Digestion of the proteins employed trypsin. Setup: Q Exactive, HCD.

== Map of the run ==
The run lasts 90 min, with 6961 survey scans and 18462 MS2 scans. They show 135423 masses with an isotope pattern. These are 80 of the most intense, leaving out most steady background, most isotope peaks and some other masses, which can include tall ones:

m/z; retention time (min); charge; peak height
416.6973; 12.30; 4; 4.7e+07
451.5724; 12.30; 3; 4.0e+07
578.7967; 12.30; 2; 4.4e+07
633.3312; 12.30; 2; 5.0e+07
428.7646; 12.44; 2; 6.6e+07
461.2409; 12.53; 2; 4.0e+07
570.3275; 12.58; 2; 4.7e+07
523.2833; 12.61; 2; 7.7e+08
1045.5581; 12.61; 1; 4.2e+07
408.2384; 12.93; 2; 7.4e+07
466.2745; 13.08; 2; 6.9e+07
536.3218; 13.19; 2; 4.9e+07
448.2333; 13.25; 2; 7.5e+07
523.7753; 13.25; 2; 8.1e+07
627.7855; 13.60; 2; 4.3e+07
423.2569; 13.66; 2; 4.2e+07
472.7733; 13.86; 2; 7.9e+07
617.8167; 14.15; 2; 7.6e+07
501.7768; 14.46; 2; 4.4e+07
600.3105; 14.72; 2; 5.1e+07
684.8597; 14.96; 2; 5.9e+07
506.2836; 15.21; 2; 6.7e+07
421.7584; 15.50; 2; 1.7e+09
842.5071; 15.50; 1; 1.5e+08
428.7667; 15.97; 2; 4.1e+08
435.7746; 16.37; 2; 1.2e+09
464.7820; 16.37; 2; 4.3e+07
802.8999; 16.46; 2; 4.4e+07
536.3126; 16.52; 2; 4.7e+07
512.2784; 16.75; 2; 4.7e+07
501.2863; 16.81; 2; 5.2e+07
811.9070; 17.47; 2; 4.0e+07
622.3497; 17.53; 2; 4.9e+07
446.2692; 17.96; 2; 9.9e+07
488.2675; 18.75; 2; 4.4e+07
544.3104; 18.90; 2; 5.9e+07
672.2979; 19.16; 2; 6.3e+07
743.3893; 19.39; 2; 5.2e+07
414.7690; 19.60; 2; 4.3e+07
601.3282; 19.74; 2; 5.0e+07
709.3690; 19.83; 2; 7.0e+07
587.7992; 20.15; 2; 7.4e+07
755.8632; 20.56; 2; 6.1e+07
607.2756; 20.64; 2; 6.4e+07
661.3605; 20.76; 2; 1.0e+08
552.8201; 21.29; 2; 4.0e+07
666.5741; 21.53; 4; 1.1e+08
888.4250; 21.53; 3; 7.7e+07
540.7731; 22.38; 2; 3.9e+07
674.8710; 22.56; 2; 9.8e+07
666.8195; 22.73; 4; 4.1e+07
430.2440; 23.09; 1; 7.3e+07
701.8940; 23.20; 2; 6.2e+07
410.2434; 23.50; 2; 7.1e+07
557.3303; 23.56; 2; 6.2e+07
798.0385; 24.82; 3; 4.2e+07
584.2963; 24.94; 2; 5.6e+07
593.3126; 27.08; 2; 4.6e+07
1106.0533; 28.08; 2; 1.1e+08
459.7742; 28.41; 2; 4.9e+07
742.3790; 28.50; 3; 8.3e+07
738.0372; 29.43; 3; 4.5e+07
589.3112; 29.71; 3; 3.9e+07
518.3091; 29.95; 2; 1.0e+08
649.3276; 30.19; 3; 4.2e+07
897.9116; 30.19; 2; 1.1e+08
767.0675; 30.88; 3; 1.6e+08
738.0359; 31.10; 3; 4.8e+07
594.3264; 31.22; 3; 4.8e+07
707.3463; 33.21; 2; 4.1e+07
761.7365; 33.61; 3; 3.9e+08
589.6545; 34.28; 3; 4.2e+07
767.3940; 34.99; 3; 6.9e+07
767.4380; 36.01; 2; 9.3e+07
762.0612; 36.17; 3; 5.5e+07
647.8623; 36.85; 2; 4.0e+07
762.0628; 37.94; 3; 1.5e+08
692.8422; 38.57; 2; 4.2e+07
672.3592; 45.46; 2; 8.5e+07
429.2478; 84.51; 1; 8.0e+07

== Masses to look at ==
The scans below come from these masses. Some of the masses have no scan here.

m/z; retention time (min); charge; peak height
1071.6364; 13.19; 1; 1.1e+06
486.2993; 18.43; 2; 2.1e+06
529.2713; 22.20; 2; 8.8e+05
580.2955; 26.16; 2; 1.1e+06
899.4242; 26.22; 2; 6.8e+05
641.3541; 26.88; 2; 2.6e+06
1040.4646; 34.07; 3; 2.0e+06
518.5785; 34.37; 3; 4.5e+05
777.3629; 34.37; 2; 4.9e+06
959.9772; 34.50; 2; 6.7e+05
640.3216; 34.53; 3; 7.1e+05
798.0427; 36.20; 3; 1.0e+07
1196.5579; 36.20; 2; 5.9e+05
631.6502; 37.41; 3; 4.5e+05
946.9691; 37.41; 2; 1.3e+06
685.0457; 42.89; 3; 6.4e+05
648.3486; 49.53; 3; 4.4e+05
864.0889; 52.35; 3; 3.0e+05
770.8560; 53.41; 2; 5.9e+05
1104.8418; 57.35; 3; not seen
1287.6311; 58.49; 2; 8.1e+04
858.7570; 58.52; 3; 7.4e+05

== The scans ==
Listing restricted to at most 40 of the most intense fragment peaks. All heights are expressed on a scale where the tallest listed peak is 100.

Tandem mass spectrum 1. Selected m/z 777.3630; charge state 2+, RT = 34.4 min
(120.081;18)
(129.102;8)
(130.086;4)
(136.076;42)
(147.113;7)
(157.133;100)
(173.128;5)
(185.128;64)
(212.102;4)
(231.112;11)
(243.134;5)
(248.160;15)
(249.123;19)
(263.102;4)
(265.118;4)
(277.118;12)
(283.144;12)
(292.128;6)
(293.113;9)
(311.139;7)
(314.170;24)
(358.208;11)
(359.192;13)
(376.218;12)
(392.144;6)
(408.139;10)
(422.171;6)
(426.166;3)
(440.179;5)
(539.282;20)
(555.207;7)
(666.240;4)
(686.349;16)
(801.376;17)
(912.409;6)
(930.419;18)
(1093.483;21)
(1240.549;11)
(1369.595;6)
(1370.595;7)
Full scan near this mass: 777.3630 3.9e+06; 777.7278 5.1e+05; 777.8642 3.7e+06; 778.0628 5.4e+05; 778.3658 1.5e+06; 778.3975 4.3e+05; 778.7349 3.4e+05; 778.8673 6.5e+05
Annotation: 147.11 = y1 +K, 248.16 = y2 +T, 376.22 = y3 +Q, 539.28 = y4 +Y, 686.35 = y5 +F, 801.38 = y6 +D, 930.42 = y7 +E, 1093.48 = y8 +Y, 1240.55 = y9 +F, 1369.60 = y10 +E, 185.13 = b2 +AI, 314.17 = b3 +E, 129.10 = y1-18, 130.09 = y1-17, 358.21 = y3-18, 359.19 = y3-17, 912.41 = y7-18, 157.13 = a2, 243.13 = int. IE, 249.12 = int. EF-28, 263.10 = int. DF, 265.12 = int. YE-28, 277.12 = int. EF, 283.14 = int. FY-28, 292.13 = int. YQ, 293.11 = int. YE, 311.14 = int. FY, 392.14 = int. EDF, 408.14 = int. YED, 422.17 = int. EFY-18, 426.17 = int. DFY, 440.18 = int. EFY, 555.21 = int. FYED, 120.08 = imm F, 136.08 = imm Y, 1370.60 = y10 13C
Best candidate: AIEFYEDFYQTK
Assignment confidence: 99%

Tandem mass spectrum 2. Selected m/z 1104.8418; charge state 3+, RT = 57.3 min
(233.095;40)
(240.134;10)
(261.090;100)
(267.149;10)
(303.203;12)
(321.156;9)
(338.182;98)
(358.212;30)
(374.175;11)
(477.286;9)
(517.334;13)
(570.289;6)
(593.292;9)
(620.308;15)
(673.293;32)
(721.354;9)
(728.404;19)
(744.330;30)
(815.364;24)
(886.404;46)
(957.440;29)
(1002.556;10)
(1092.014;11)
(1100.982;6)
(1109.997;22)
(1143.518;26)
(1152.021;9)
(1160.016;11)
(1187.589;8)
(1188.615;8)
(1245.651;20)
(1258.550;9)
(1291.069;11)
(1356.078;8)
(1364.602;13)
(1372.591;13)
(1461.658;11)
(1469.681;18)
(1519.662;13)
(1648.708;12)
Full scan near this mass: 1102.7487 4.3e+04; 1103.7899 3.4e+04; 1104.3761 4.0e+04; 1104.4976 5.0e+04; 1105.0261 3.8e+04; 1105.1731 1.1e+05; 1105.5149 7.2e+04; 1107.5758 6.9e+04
Annotation: 338.18 = y2 +YR, 673.29 = y5 +GYD, 744.33 = y6 +A, 815.36 = y7 +A, 886.40 = y8 +A, 957.44 = y9 +A, 1143.52 = y10 +W, 1258.55 = y11 +D, 1372.59 = y12 +N, 1519.66 = y13 +F, 1648.71 = y14 +E, 1160.02 = y20^2, 1291.07 = y22^2 +FD, 1364.60 = y23^2 +F, 1469.68 = y25^2 +PL, 261.09 = b2 +ME, 374.18 = b3 +I, 321.16 = y2-17, 1100.98 = y19-17^2, 1356.08 = y23-17^2, 233.10 = a2, 358.21 = int. PLF, 570.29 = int. PTENK, 620.31 = int. PLFFD, 721.35 = int. PLFFDT
Best candidate: MEIPLFFDTPTENKEFNDWAAAAGYDYR via the M+1 peak
Assignment confidence: 99%

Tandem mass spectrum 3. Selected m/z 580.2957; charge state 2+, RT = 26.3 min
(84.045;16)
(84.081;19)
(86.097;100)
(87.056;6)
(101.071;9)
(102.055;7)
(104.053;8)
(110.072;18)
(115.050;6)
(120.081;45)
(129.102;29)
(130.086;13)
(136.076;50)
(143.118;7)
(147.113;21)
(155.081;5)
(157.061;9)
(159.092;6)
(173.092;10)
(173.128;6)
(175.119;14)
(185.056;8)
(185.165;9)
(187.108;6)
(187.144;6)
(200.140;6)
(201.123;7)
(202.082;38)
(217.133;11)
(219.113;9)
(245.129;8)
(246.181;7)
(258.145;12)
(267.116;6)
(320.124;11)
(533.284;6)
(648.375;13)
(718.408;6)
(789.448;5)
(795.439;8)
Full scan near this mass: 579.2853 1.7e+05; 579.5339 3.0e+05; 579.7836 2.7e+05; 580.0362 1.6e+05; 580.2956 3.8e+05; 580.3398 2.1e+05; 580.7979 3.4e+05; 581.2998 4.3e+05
Annotation: 147.11 = y1 +K, 246.18 = y2 +V, 648.38 = y6, 795.44 = y7 +F, 202.08 = b2 +SN, 129.10 = y1-18, 130.09 = y1-17, 185.06 = b2-17, 84.08 = imm K-17, 86.10 = imm L/I, 87.06 = imm N, 104.05 = imm M, 120.08 = imm F, 136.08 = imm Y
Best candidate: SNYFGTMLVK
Assignment confidence: 99%

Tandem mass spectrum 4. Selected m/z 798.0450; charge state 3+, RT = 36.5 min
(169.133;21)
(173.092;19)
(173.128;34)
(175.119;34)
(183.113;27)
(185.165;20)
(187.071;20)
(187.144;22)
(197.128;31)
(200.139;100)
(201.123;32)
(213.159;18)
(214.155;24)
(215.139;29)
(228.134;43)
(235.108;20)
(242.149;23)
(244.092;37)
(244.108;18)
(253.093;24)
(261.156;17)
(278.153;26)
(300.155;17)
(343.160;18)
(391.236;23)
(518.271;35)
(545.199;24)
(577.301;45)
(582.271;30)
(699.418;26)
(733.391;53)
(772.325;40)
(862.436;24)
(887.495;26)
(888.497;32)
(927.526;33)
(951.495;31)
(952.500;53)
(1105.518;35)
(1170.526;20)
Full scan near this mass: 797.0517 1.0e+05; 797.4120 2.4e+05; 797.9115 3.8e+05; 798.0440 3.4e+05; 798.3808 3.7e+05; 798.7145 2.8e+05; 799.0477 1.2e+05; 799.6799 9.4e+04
Annotation: 278.15 = y2 +MK, 391.24 = y3 +L, 577.30 = y5 +GE, 733.39 = y7 +GV, 862.44 = y8 +E, 1105.52 = y10 +DQ, 228.13 = b2 +NI, 772.33 = b6, 1170.53 = b10-18, 200.14 = a2, 300.16 = int. GEL, 343.16 = int. VDQ, 545.20 = int. YEHD
Best candidate: NIYEHDPFATVDQEGVGELMK
Assignment confidence: 90%

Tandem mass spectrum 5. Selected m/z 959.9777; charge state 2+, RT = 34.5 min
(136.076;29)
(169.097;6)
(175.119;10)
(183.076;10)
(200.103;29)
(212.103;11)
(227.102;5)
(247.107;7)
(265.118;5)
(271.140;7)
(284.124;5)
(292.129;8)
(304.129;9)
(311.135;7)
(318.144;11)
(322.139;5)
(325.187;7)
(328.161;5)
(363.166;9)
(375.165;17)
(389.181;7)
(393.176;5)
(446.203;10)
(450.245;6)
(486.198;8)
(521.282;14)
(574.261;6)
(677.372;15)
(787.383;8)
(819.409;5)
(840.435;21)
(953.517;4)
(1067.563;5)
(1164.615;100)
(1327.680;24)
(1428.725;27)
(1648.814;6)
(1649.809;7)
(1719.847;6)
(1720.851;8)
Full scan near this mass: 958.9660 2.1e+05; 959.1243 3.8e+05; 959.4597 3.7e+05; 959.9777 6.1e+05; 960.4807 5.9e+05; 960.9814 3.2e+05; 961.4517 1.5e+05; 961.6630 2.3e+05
Annotation: 175.12 = y1 +R, 450.25 = y3 +FQ, 521.28 = y4 +A, 677.37 = y6 +GV, 840.44 = y7 +Y, 953.52 = y8 +I, 1067.56 = y9 +N, 1164.62 = y10 +P, 1327.68 = y11 +Y, 1428.73 = y12 +T, 1648.81 = y14 +GY, 1719.85 = y15 +A, 200.10 = b2 +AQ, 271.14 = b3 +A, 328.16 = b4 +G, 183.08 = b2-17, 311.14 = b4-17, 574.26 = b6-18, 212.10 = int. PN, 247.11 = int. YT-18, 265.12 = int. YT, 292.13 = int. AGY, 304.13 = int. GYT-18, 322.14 = int. GYT, 325.19 = int. PNI, 375.17 = int. YPN, 393.18 = int. AGYT, 136.08 = imm Y, 1649.81 = y14 13C, 1720.85 = y15 13C
Best candidate: AQAGYTYPNIYGVAFQR
Assignment confidence: 99%

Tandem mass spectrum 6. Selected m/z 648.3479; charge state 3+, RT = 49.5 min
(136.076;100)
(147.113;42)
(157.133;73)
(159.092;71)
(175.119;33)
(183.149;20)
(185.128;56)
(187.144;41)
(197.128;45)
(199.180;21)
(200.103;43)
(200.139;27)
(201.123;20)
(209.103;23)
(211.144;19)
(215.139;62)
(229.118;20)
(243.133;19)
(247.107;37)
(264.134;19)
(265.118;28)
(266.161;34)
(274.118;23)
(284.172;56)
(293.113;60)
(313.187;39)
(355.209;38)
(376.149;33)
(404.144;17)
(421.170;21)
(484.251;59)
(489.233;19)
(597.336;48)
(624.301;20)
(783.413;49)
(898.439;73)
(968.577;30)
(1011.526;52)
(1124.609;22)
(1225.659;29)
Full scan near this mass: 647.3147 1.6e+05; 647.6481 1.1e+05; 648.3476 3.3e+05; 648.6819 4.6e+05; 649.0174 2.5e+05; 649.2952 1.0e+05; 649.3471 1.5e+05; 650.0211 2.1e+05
Annotation: 147.11 = y1 +K, 284.17 = y2 +H, 355.21 = y3 +A, 484.25 = y4 +E, 597.34 = y5 +I, 783.41 = y6 +W, 898.44 = y7 +D, 1011.53 = y8 +L, 1124.61 = y9 +L, 1225.66 = y10 +T, 185.13 = b2 +LA, 313.19 = b3 +Q, 266.16 = y2-18, 157.13 = a2, 187.14 = int. IT-28, 197.13 = int. IT-18, 200.10 = int. AQ, 201.12 = int. LD-28, 209.10 = int. AH, 215.14 = int. IT, 229.12 = int. LD, 243.13 = int. EI, 265.12 = int. YE-28, 293.11 = int. YE, 421.17 = int. QYE, 136.08 = imm Y, 159.09 = imm W
Best candidate: LAQYEITLLDWIEAHK
Assignment confidence: 50%
Other possibilities: LAQYELTLLDWIEAHK, probability 50%
The I/L forms fit the peaks equally well.

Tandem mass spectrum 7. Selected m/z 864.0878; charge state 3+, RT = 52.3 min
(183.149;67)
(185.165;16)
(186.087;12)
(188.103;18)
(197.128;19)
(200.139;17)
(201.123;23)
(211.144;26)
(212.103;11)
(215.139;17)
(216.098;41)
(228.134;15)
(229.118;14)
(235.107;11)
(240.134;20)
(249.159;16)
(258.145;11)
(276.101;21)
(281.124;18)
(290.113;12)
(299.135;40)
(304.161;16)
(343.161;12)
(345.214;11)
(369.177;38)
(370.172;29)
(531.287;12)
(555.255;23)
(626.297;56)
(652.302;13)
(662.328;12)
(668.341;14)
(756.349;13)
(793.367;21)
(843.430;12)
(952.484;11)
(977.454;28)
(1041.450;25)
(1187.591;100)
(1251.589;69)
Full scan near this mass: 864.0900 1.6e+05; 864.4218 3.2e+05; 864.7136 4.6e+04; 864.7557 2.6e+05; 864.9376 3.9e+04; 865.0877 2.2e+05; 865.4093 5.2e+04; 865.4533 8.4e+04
Annotation: 304.16 = y2 +ER, 531.29 = y4 +NI, 662.33 = y5 +M, 793.37 = y6 +M, 1041.45 = y8 +TM[+15.9949], 1251.59 = y10 +PI, 626.30 = y10^2, 216.10 = b2 +NT, 756.35 = b8, 977.45 = y8-64, 1187.59 = y10-64, 299.14 = b3-18, 370.17 = b4-18, 188.10 = a2, 186.09 = int. AGG, 240.13 = int. APA, 369.18 = int. PAAE, 555.26 = int. PAAEW, 668.34 = int. PAAEWI
Best candidate: NTTAPAAEWIAGGVPITM[+15.9949]MMNIER
Assignment confidence: 90%

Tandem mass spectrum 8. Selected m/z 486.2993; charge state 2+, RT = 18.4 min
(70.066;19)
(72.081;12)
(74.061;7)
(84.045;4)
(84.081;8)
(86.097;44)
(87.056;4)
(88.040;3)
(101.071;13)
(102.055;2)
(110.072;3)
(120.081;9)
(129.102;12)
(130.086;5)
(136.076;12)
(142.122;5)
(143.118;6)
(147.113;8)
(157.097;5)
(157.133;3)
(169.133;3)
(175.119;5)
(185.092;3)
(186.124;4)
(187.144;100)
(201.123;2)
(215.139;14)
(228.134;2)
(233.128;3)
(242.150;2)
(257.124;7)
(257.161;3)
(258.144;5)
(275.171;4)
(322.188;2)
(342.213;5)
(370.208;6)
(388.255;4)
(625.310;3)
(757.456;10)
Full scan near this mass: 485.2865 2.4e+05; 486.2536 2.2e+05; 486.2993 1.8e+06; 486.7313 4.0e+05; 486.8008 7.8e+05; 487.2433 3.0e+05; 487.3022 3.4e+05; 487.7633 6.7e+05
Annotation: 147.11 = y1 +K, 275.17 = y2 +Q, 388.26 = y3 +L, 757.46 = y6 +LQQ, 215.14 = b2 +TL, 129.10 = y1-18, 130.09 = y1-17, 257.16 = y2-18, 258.14 = y2-17, 74.06 = a1, 187.14 = a2, 242.15 = int. LQ, 257.12 = int. QQ, 370.21 = int. LQQ, 84.05 = imm Q-17, 84.08 = imm K-17, 86.10 = imm L/I, 101.07 = imm Q
Best candidate: TLLQQLQK
Assignment confidence: 65%

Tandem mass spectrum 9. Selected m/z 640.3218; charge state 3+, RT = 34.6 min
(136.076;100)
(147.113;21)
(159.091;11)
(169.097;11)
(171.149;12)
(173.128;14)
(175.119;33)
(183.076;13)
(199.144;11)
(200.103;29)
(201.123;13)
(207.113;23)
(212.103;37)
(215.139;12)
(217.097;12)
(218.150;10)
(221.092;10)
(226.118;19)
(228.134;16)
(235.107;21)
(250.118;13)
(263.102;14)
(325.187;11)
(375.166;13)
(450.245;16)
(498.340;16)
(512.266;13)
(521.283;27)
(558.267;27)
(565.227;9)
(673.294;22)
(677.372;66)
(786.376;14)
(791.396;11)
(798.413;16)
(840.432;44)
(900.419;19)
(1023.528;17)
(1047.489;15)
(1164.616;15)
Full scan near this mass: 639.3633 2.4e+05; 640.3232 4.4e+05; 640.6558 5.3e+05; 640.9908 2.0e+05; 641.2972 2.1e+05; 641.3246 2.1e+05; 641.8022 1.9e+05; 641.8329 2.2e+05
The same neutral mass as scan 5, at another charge and at about the same time. The peaks in common include that scan's b2, y1, y3, y4, y6, y7 and y10.
Annotation: 175.12 = y1 +R, 450.25 = y3 +FQ, 521.28 = y4 +A, 677.37 = y6 +GV, 840.43 = y7 +Y, 1164.62 = y10 +PNI, 200.10 = b2 +AQ, 183.08 = b2-17, 212.10 = int. PN, 221.09 = int. GY, 228.13 = int. NI, 325.19 = int. PNI, 375.17 = int. YPN, 136.08 = imm Y
Best candidate: AQAGYTYPNIYGVAFQR
Assignment confidence: 90%
Looks chimeric with: FSFNIDGYYR [z=2] - 235.11 = b2, 558.27 = y4, 673.29 = y5, 786.38 = y6, 900.42 = y7, 1047.49 = y8

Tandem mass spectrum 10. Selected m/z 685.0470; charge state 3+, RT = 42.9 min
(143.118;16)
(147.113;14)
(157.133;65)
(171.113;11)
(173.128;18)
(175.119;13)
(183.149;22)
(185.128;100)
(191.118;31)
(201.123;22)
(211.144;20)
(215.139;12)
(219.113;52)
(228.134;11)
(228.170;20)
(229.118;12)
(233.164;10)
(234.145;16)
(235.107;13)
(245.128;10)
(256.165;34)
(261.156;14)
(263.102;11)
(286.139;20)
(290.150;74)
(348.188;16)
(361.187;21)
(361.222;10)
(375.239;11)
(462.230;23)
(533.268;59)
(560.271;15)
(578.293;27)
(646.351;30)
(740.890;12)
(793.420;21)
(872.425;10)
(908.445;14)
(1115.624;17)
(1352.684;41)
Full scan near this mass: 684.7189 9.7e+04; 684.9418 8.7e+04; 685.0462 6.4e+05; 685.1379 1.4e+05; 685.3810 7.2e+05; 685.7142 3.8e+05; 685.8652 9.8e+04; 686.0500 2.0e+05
Annotation: 147.11 = y1 +K, 234.15 = y2 +S, 348.19 = y3 +N, 462.23 = y4 +N, 533.27 = y5 +A, 646.35 = y6 +L, 793.42 = y7 +F, 908.45 = y8 +D, 1352.68 = y12, 740.89 = y13^2 +K, 185.13 = b2 +LA, 256.17 = b3 +A, 157.13 = a2, 228.17 = a3, 143.12 = int. AV-28, 171.11 = int. AV, 173.13 = int. LS-28, 183.15 = int. PL-28, 191.12 = int. AF-28, 201.12 = int. LS, 211.14 = int. PL, 219.11 = int. AF, 235.11 = int. SF, 263.10 = int. FD, 290.15 = int. AAF, 361.19 = int. AAFA, 560.27 = int. PLSFD
Best candidate: LAAFAVKPLSFDFLANNSK
Assignment confidence: 90%

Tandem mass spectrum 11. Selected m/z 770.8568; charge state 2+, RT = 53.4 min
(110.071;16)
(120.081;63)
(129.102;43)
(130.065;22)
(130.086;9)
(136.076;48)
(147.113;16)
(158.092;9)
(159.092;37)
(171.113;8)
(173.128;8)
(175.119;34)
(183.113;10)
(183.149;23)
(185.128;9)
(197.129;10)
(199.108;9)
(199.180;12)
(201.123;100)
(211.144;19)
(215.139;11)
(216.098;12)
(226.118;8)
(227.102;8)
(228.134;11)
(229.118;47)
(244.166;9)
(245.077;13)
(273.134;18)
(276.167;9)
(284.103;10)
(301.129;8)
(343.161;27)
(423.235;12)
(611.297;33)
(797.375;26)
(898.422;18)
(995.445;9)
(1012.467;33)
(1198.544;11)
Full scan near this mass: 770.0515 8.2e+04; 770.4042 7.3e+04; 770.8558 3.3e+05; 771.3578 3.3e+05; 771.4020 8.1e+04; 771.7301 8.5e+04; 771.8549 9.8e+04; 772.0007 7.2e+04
Annotation: 175.12 = y1 +R, 276.17 = y2 +T, 423.24 = y3 +F, 611.30 = y5 +GM, 797.38 = y6 +W, 898.42 = y7 +T, 1012.47 = y8 +N, 1198.54 = y9 +W, 229.12 = b2 +DL, 343.16 = b3 +N, 158.09 = y1-17, 995.45 = y8-17, 201.12 = a2, 216.10 = int. NT, 228.13 = int. LN, 273.13 = int. NW-28, 301.13 = int. NW, 120.08 = imm F, 159.09 = imm W
Best candidate: DLNWNTWGMFTR
Assignment confidence: 99%

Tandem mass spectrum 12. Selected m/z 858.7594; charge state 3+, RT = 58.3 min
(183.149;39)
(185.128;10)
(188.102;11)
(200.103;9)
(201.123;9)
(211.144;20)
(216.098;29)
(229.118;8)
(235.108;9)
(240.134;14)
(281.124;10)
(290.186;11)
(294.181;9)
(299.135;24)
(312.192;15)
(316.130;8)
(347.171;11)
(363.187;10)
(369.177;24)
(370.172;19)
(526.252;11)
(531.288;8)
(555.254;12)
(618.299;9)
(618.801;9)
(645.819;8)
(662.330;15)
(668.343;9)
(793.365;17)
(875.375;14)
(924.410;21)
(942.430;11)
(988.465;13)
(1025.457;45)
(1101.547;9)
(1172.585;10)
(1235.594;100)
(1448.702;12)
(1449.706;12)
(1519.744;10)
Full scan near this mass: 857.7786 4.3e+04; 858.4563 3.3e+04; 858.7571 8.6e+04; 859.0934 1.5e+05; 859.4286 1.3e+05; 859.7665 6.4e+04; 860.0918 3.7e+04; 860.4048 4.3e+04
Relative to scan 7, the neutral mass is about 15.99 Da lighter. Recurring here: that scan's b2, y4, y5 and y6. Shifted by that mass, divided by the ion's charge: scan 7's y8 to 1025.46, y10 to 1235.59, y10^2 to 618.30.
Annotation: 531.29 = y4, 662.33 = y5 +M, 793.37 = y6 +M, 924.41 = y7 +M, 1025.46 = y8 +T, 1235.59 = y10 +PI, 618.30 = y10^2, 1448.70 = y13 +GGV, 1519.74 = y14 +A, 216.10 = b2 +NT, 942.43 = b9, 299.14 = b3-18, 370.17 = b4-18, 188.10 = a2, 183.15 = int. PI-28, 185.13 = int. IA, 211.14 = int. PI, 240.13 = int. APA, 294.18 = int. PIT-18, 312.19 = int. PIT, 316.13 = int. EW, 369.18 = int. PAAE, 555.25 = int. PAAEW, 668.34 = int. PAAEWI, 618.80 = y10^2 13C, 1449.71 = y13 13C
Best candidate: NTTAPAAEWIAGGVPITMMMNIER
Assignment confidence: 90%

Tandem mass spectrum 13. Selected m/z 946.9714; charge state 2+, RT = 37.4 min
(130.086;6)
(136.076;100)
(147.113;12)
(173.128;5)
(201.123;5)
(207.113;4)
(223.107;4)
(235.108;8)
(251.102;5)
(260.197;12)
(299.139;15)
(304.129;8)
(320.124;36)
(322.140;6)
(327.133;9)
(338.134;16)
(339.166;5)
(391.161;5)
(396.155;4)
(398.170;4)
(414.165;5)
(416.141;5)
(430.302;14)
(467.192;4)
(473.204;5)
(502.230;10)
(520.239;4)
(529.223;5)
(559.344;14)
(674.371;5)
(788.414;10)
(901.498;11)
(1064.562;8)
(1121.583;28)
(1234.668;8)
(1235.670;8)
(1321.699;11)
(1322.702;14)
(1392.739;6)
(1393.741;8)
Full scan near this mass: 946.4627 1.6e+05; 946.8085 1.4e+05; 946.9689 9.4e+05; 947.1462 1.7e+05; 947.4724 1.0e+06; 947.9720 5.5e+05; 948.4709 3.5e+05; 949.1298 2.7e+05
Annotation: 147.11 = y1 +K, 260.20 = y2 +I, 430.30 = y4 +GI, 559.34 = y5 +E, 674.37 = y6 +D, 788.41 = y7 +N, 901.50 = y8 +L, 1064.56 = y9 +Y, 1121.58 = y10 +G, 1234.67 = y11 +L, 1321.70 = y12 +S, 1392.74 = y13 +A, 338.13 = b3 +SSY, 130.09 = y1-17, 320.12 = b3-18, 173.13 = int. SL-28, 201.12 = int. SL, 207.11 = int. YA-28, 223.11 = int. SY-28, 235.11 = int. YA, 251.10 = int. SY, 299.14 = int. YY-28, 304.13 = int. YAS-18, 322.14 = int. YAS, 327.13 = int. YY, 396.16 = int. SYY-18, 398.17 = int. YYA, 414.17 = int. SYY, 416.14 = int. NDEG, 136.08 = imm Y, 1235.67 = y11 13C, 1322.70 = y12 13C, 1393.74 = y13 13C
Best candidate: SSYYASLGYLNDEGIIK
Assignment confidence: 99%

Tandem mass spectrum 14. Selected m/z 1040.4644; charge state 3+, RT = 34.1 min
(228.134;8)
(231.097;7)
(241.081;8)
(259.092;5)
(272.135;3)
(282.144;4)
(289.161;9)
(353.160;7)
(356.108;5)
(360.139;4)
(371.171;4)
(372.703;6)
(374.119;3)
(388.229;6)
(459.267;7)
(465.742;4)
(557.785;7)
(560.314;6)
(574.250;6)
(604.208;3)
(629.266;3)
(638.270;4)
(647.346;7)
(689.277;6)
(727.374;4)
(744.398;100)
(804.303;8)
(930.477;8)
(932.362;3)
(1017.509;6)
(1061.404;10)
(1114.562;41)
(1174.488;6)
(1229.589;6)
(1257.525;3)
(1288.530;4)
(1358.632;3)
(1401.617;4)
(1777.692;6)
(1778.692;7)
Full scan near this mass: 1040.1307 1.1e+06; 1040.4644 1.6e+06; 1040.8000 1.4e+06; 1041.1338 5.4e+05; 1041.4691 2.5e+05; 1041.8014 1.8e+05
Annotation: 289.16 = y2 +NR, 388.23 = y3 +V, 459.27 = y4 +A, 560.31 = y5 +T, 647.35 = y6 +S, 744.40 = y7 +P, 372.70 = y7^2, 930.48 = y8 +W, 465.74 = y8^2, 1017.51 = y9 +S, 1114.56 = y10 +P, 557.79 = y10^2, 1229.59 = y11 +D, 1358.63 = y12 +E, 228.13 = b2 +LN, 1288.53 = b11, 1401.62 = b12 +L, 272.14 = y2-17, 727.37 = y7-17, 231.10 = int. TE, 241.08 = int. EE-18, 259.09 = int. EE, 282.14 = int. PPS, 353.16 = int. PSW-18, 356.11 = int. EED-18, 360.14 = int. TEE, 371.17 = int. PSW, 374.12 = int. EED, 574.25 = int. PPSYE, 689.28 = int. PPSYED
Best candidate: LNPPSYEDDQELTEEEDPSWPSTAVNR via the M+1 peak
Assignment confidence: 99%

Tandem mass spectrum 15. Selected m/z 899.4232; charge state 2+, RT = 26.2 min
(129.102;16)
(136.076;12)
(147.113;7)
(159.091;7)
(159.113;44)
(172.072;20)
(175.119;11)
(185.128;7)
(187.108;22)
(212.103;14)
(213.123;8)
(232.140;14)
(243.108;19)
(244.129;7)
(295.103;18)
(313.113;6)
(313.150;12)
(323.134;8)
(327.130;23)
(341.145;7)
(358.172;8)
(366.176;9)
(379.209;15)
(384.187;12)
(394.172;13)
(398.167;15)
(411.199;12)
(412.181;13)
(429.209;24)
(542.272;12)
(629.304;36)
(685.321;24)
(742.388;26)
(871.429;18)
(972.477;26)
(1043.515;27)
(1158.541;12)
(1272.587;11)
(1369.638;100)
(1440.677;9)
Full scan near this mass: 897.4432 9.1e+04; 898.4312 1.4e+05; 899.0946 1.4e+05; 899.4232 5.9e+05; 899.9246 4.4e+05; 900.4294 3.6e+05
Annotation: 175.12 = y1 +R, 232.14 = y2 +G, 379.21 = y3 +F, 542.27 = y4 +Y, 629.30 = y5 +S, 742.39 = y6 +L, 871.43 = y7 +E, 972.48 = y8 +T, 1043.52 = y9 +A, 1158.54 = y10 +D, 1272.59 = y11 +N, 1369.64 = y12 +P, 685.32 = y12^2, 1440.68 = y13 +A, 187.11 = b2 +SV, 244.13 = b3 +G, 358.17 = b4 +N, 429.21 = b5 +A, 341.15 = b4-17, 411.20 = b5-18, 412.18 = b5-17, 159.11 = a2, 172.07 = int. GN, 212.10 = int. PN, 243.11 = int. GNA, 327.13 = int. PND, 398.17 = int. APND, 136.08 = imm Y
Best candidate: SVGNAPNDATELSYFGR
Assignment confidence: 99%

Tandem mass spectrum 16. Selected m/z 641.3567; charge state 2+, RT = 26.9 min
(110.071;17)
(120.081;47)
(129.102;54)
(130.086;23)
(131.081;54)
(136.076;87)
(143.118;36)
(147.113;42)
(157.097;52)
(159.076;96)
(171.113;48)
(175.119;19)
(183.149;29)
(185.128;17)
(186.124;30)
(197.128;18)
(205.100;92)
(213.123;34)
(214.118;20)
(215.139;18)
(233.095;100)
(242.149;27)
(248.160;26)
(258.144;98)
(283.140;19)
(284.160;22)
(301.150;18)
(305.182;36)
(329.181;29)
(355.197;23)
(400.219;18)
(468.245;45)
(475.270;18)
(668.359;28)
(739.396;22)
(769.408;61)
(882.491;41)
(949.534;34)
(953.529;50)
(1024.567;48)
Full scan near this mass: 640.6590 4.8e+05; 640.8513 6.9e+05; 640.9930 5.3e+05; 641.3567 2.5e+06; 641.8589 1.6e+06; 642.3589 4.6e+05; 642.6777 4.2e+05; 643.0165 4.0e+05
Annotation: 147.11 = y1 +K, 248.16 = y2 +T, 305.18 = y3 +G, 468.25 = y4 +Y, 668.36 = y6 +SL, 769.41 = y7 +T, 882.49 = y8 +L, 953.53 = y9 +A, 1024.57 = y10 +A, 159.08 = b2 +SA, 258.14 = b3 +V, 329.18 = b4 +A, 400.22 = b5 +A, 129.10 = y1-18, 130.09 = y1-17, 131.08 = a2, 143.12 = int. AV-28, 171.11 = int. AV, 185.13 = int. AL, 197.13 = int. LT-18, 215.14 = int. LT, 242.15 = int. AVA, 136.08 = imm Y
Best candidate: SAVAALTSLYGTK
Assignment confidence: 99%

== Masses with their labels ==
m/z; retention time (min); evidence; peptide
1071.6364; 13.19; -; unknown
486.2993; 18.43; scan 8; TLLQQLQK (uncertain)
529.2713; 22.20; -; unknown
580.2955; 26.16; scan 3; SNYFGTMLVK
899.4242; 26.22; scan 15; SVGNAPNDATELSYFGR
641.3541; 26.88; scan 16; SAVAALTSLYGTK
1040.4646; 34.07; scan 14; LNPPSYEDDQELTEEEDPSWPSTAVNR via the M+1 peak
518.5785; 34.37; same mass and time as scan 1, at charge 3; AIEFYEDFYQTK
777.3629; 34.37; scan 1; AIEFYEDFYQTK
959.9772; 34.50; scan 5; AQAGYTYPNIYGVAFQR
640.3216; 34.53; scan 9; AQAGYTYPNIYGVAFQR
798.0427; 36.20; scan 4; NIYEHDPFATVDQEGVGELMK
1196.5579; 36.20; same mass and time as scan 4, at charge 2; NIYEHDPFATVDQEGVGELMK
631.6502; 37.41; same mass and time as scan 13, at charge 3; SSYYASLGYLNDEGIIK
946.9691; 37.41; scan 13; SSYYASLGYLNDEGIIK
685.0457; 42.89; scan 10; LAAFAVKPLSFDFLANNSK
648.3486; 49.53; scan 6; LAQYEITLLDWIEAHK (I or L uncertain)
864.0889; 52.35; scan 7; NTTAPAAEWIAGGVPITM[+15.9949]MMNIER
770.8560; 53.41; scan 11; DLNWNTWGMFTR
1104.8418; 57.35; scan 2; MEIPLFFDTPTENKEFNDWAAAAGYDYR via the M+1 peak
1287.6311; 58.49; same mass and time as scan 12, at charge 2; NTTAPAAEWIAGGVPITMMMNIER
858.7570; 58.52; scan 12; NTTAPAAEWIAGGVPITMMMNIER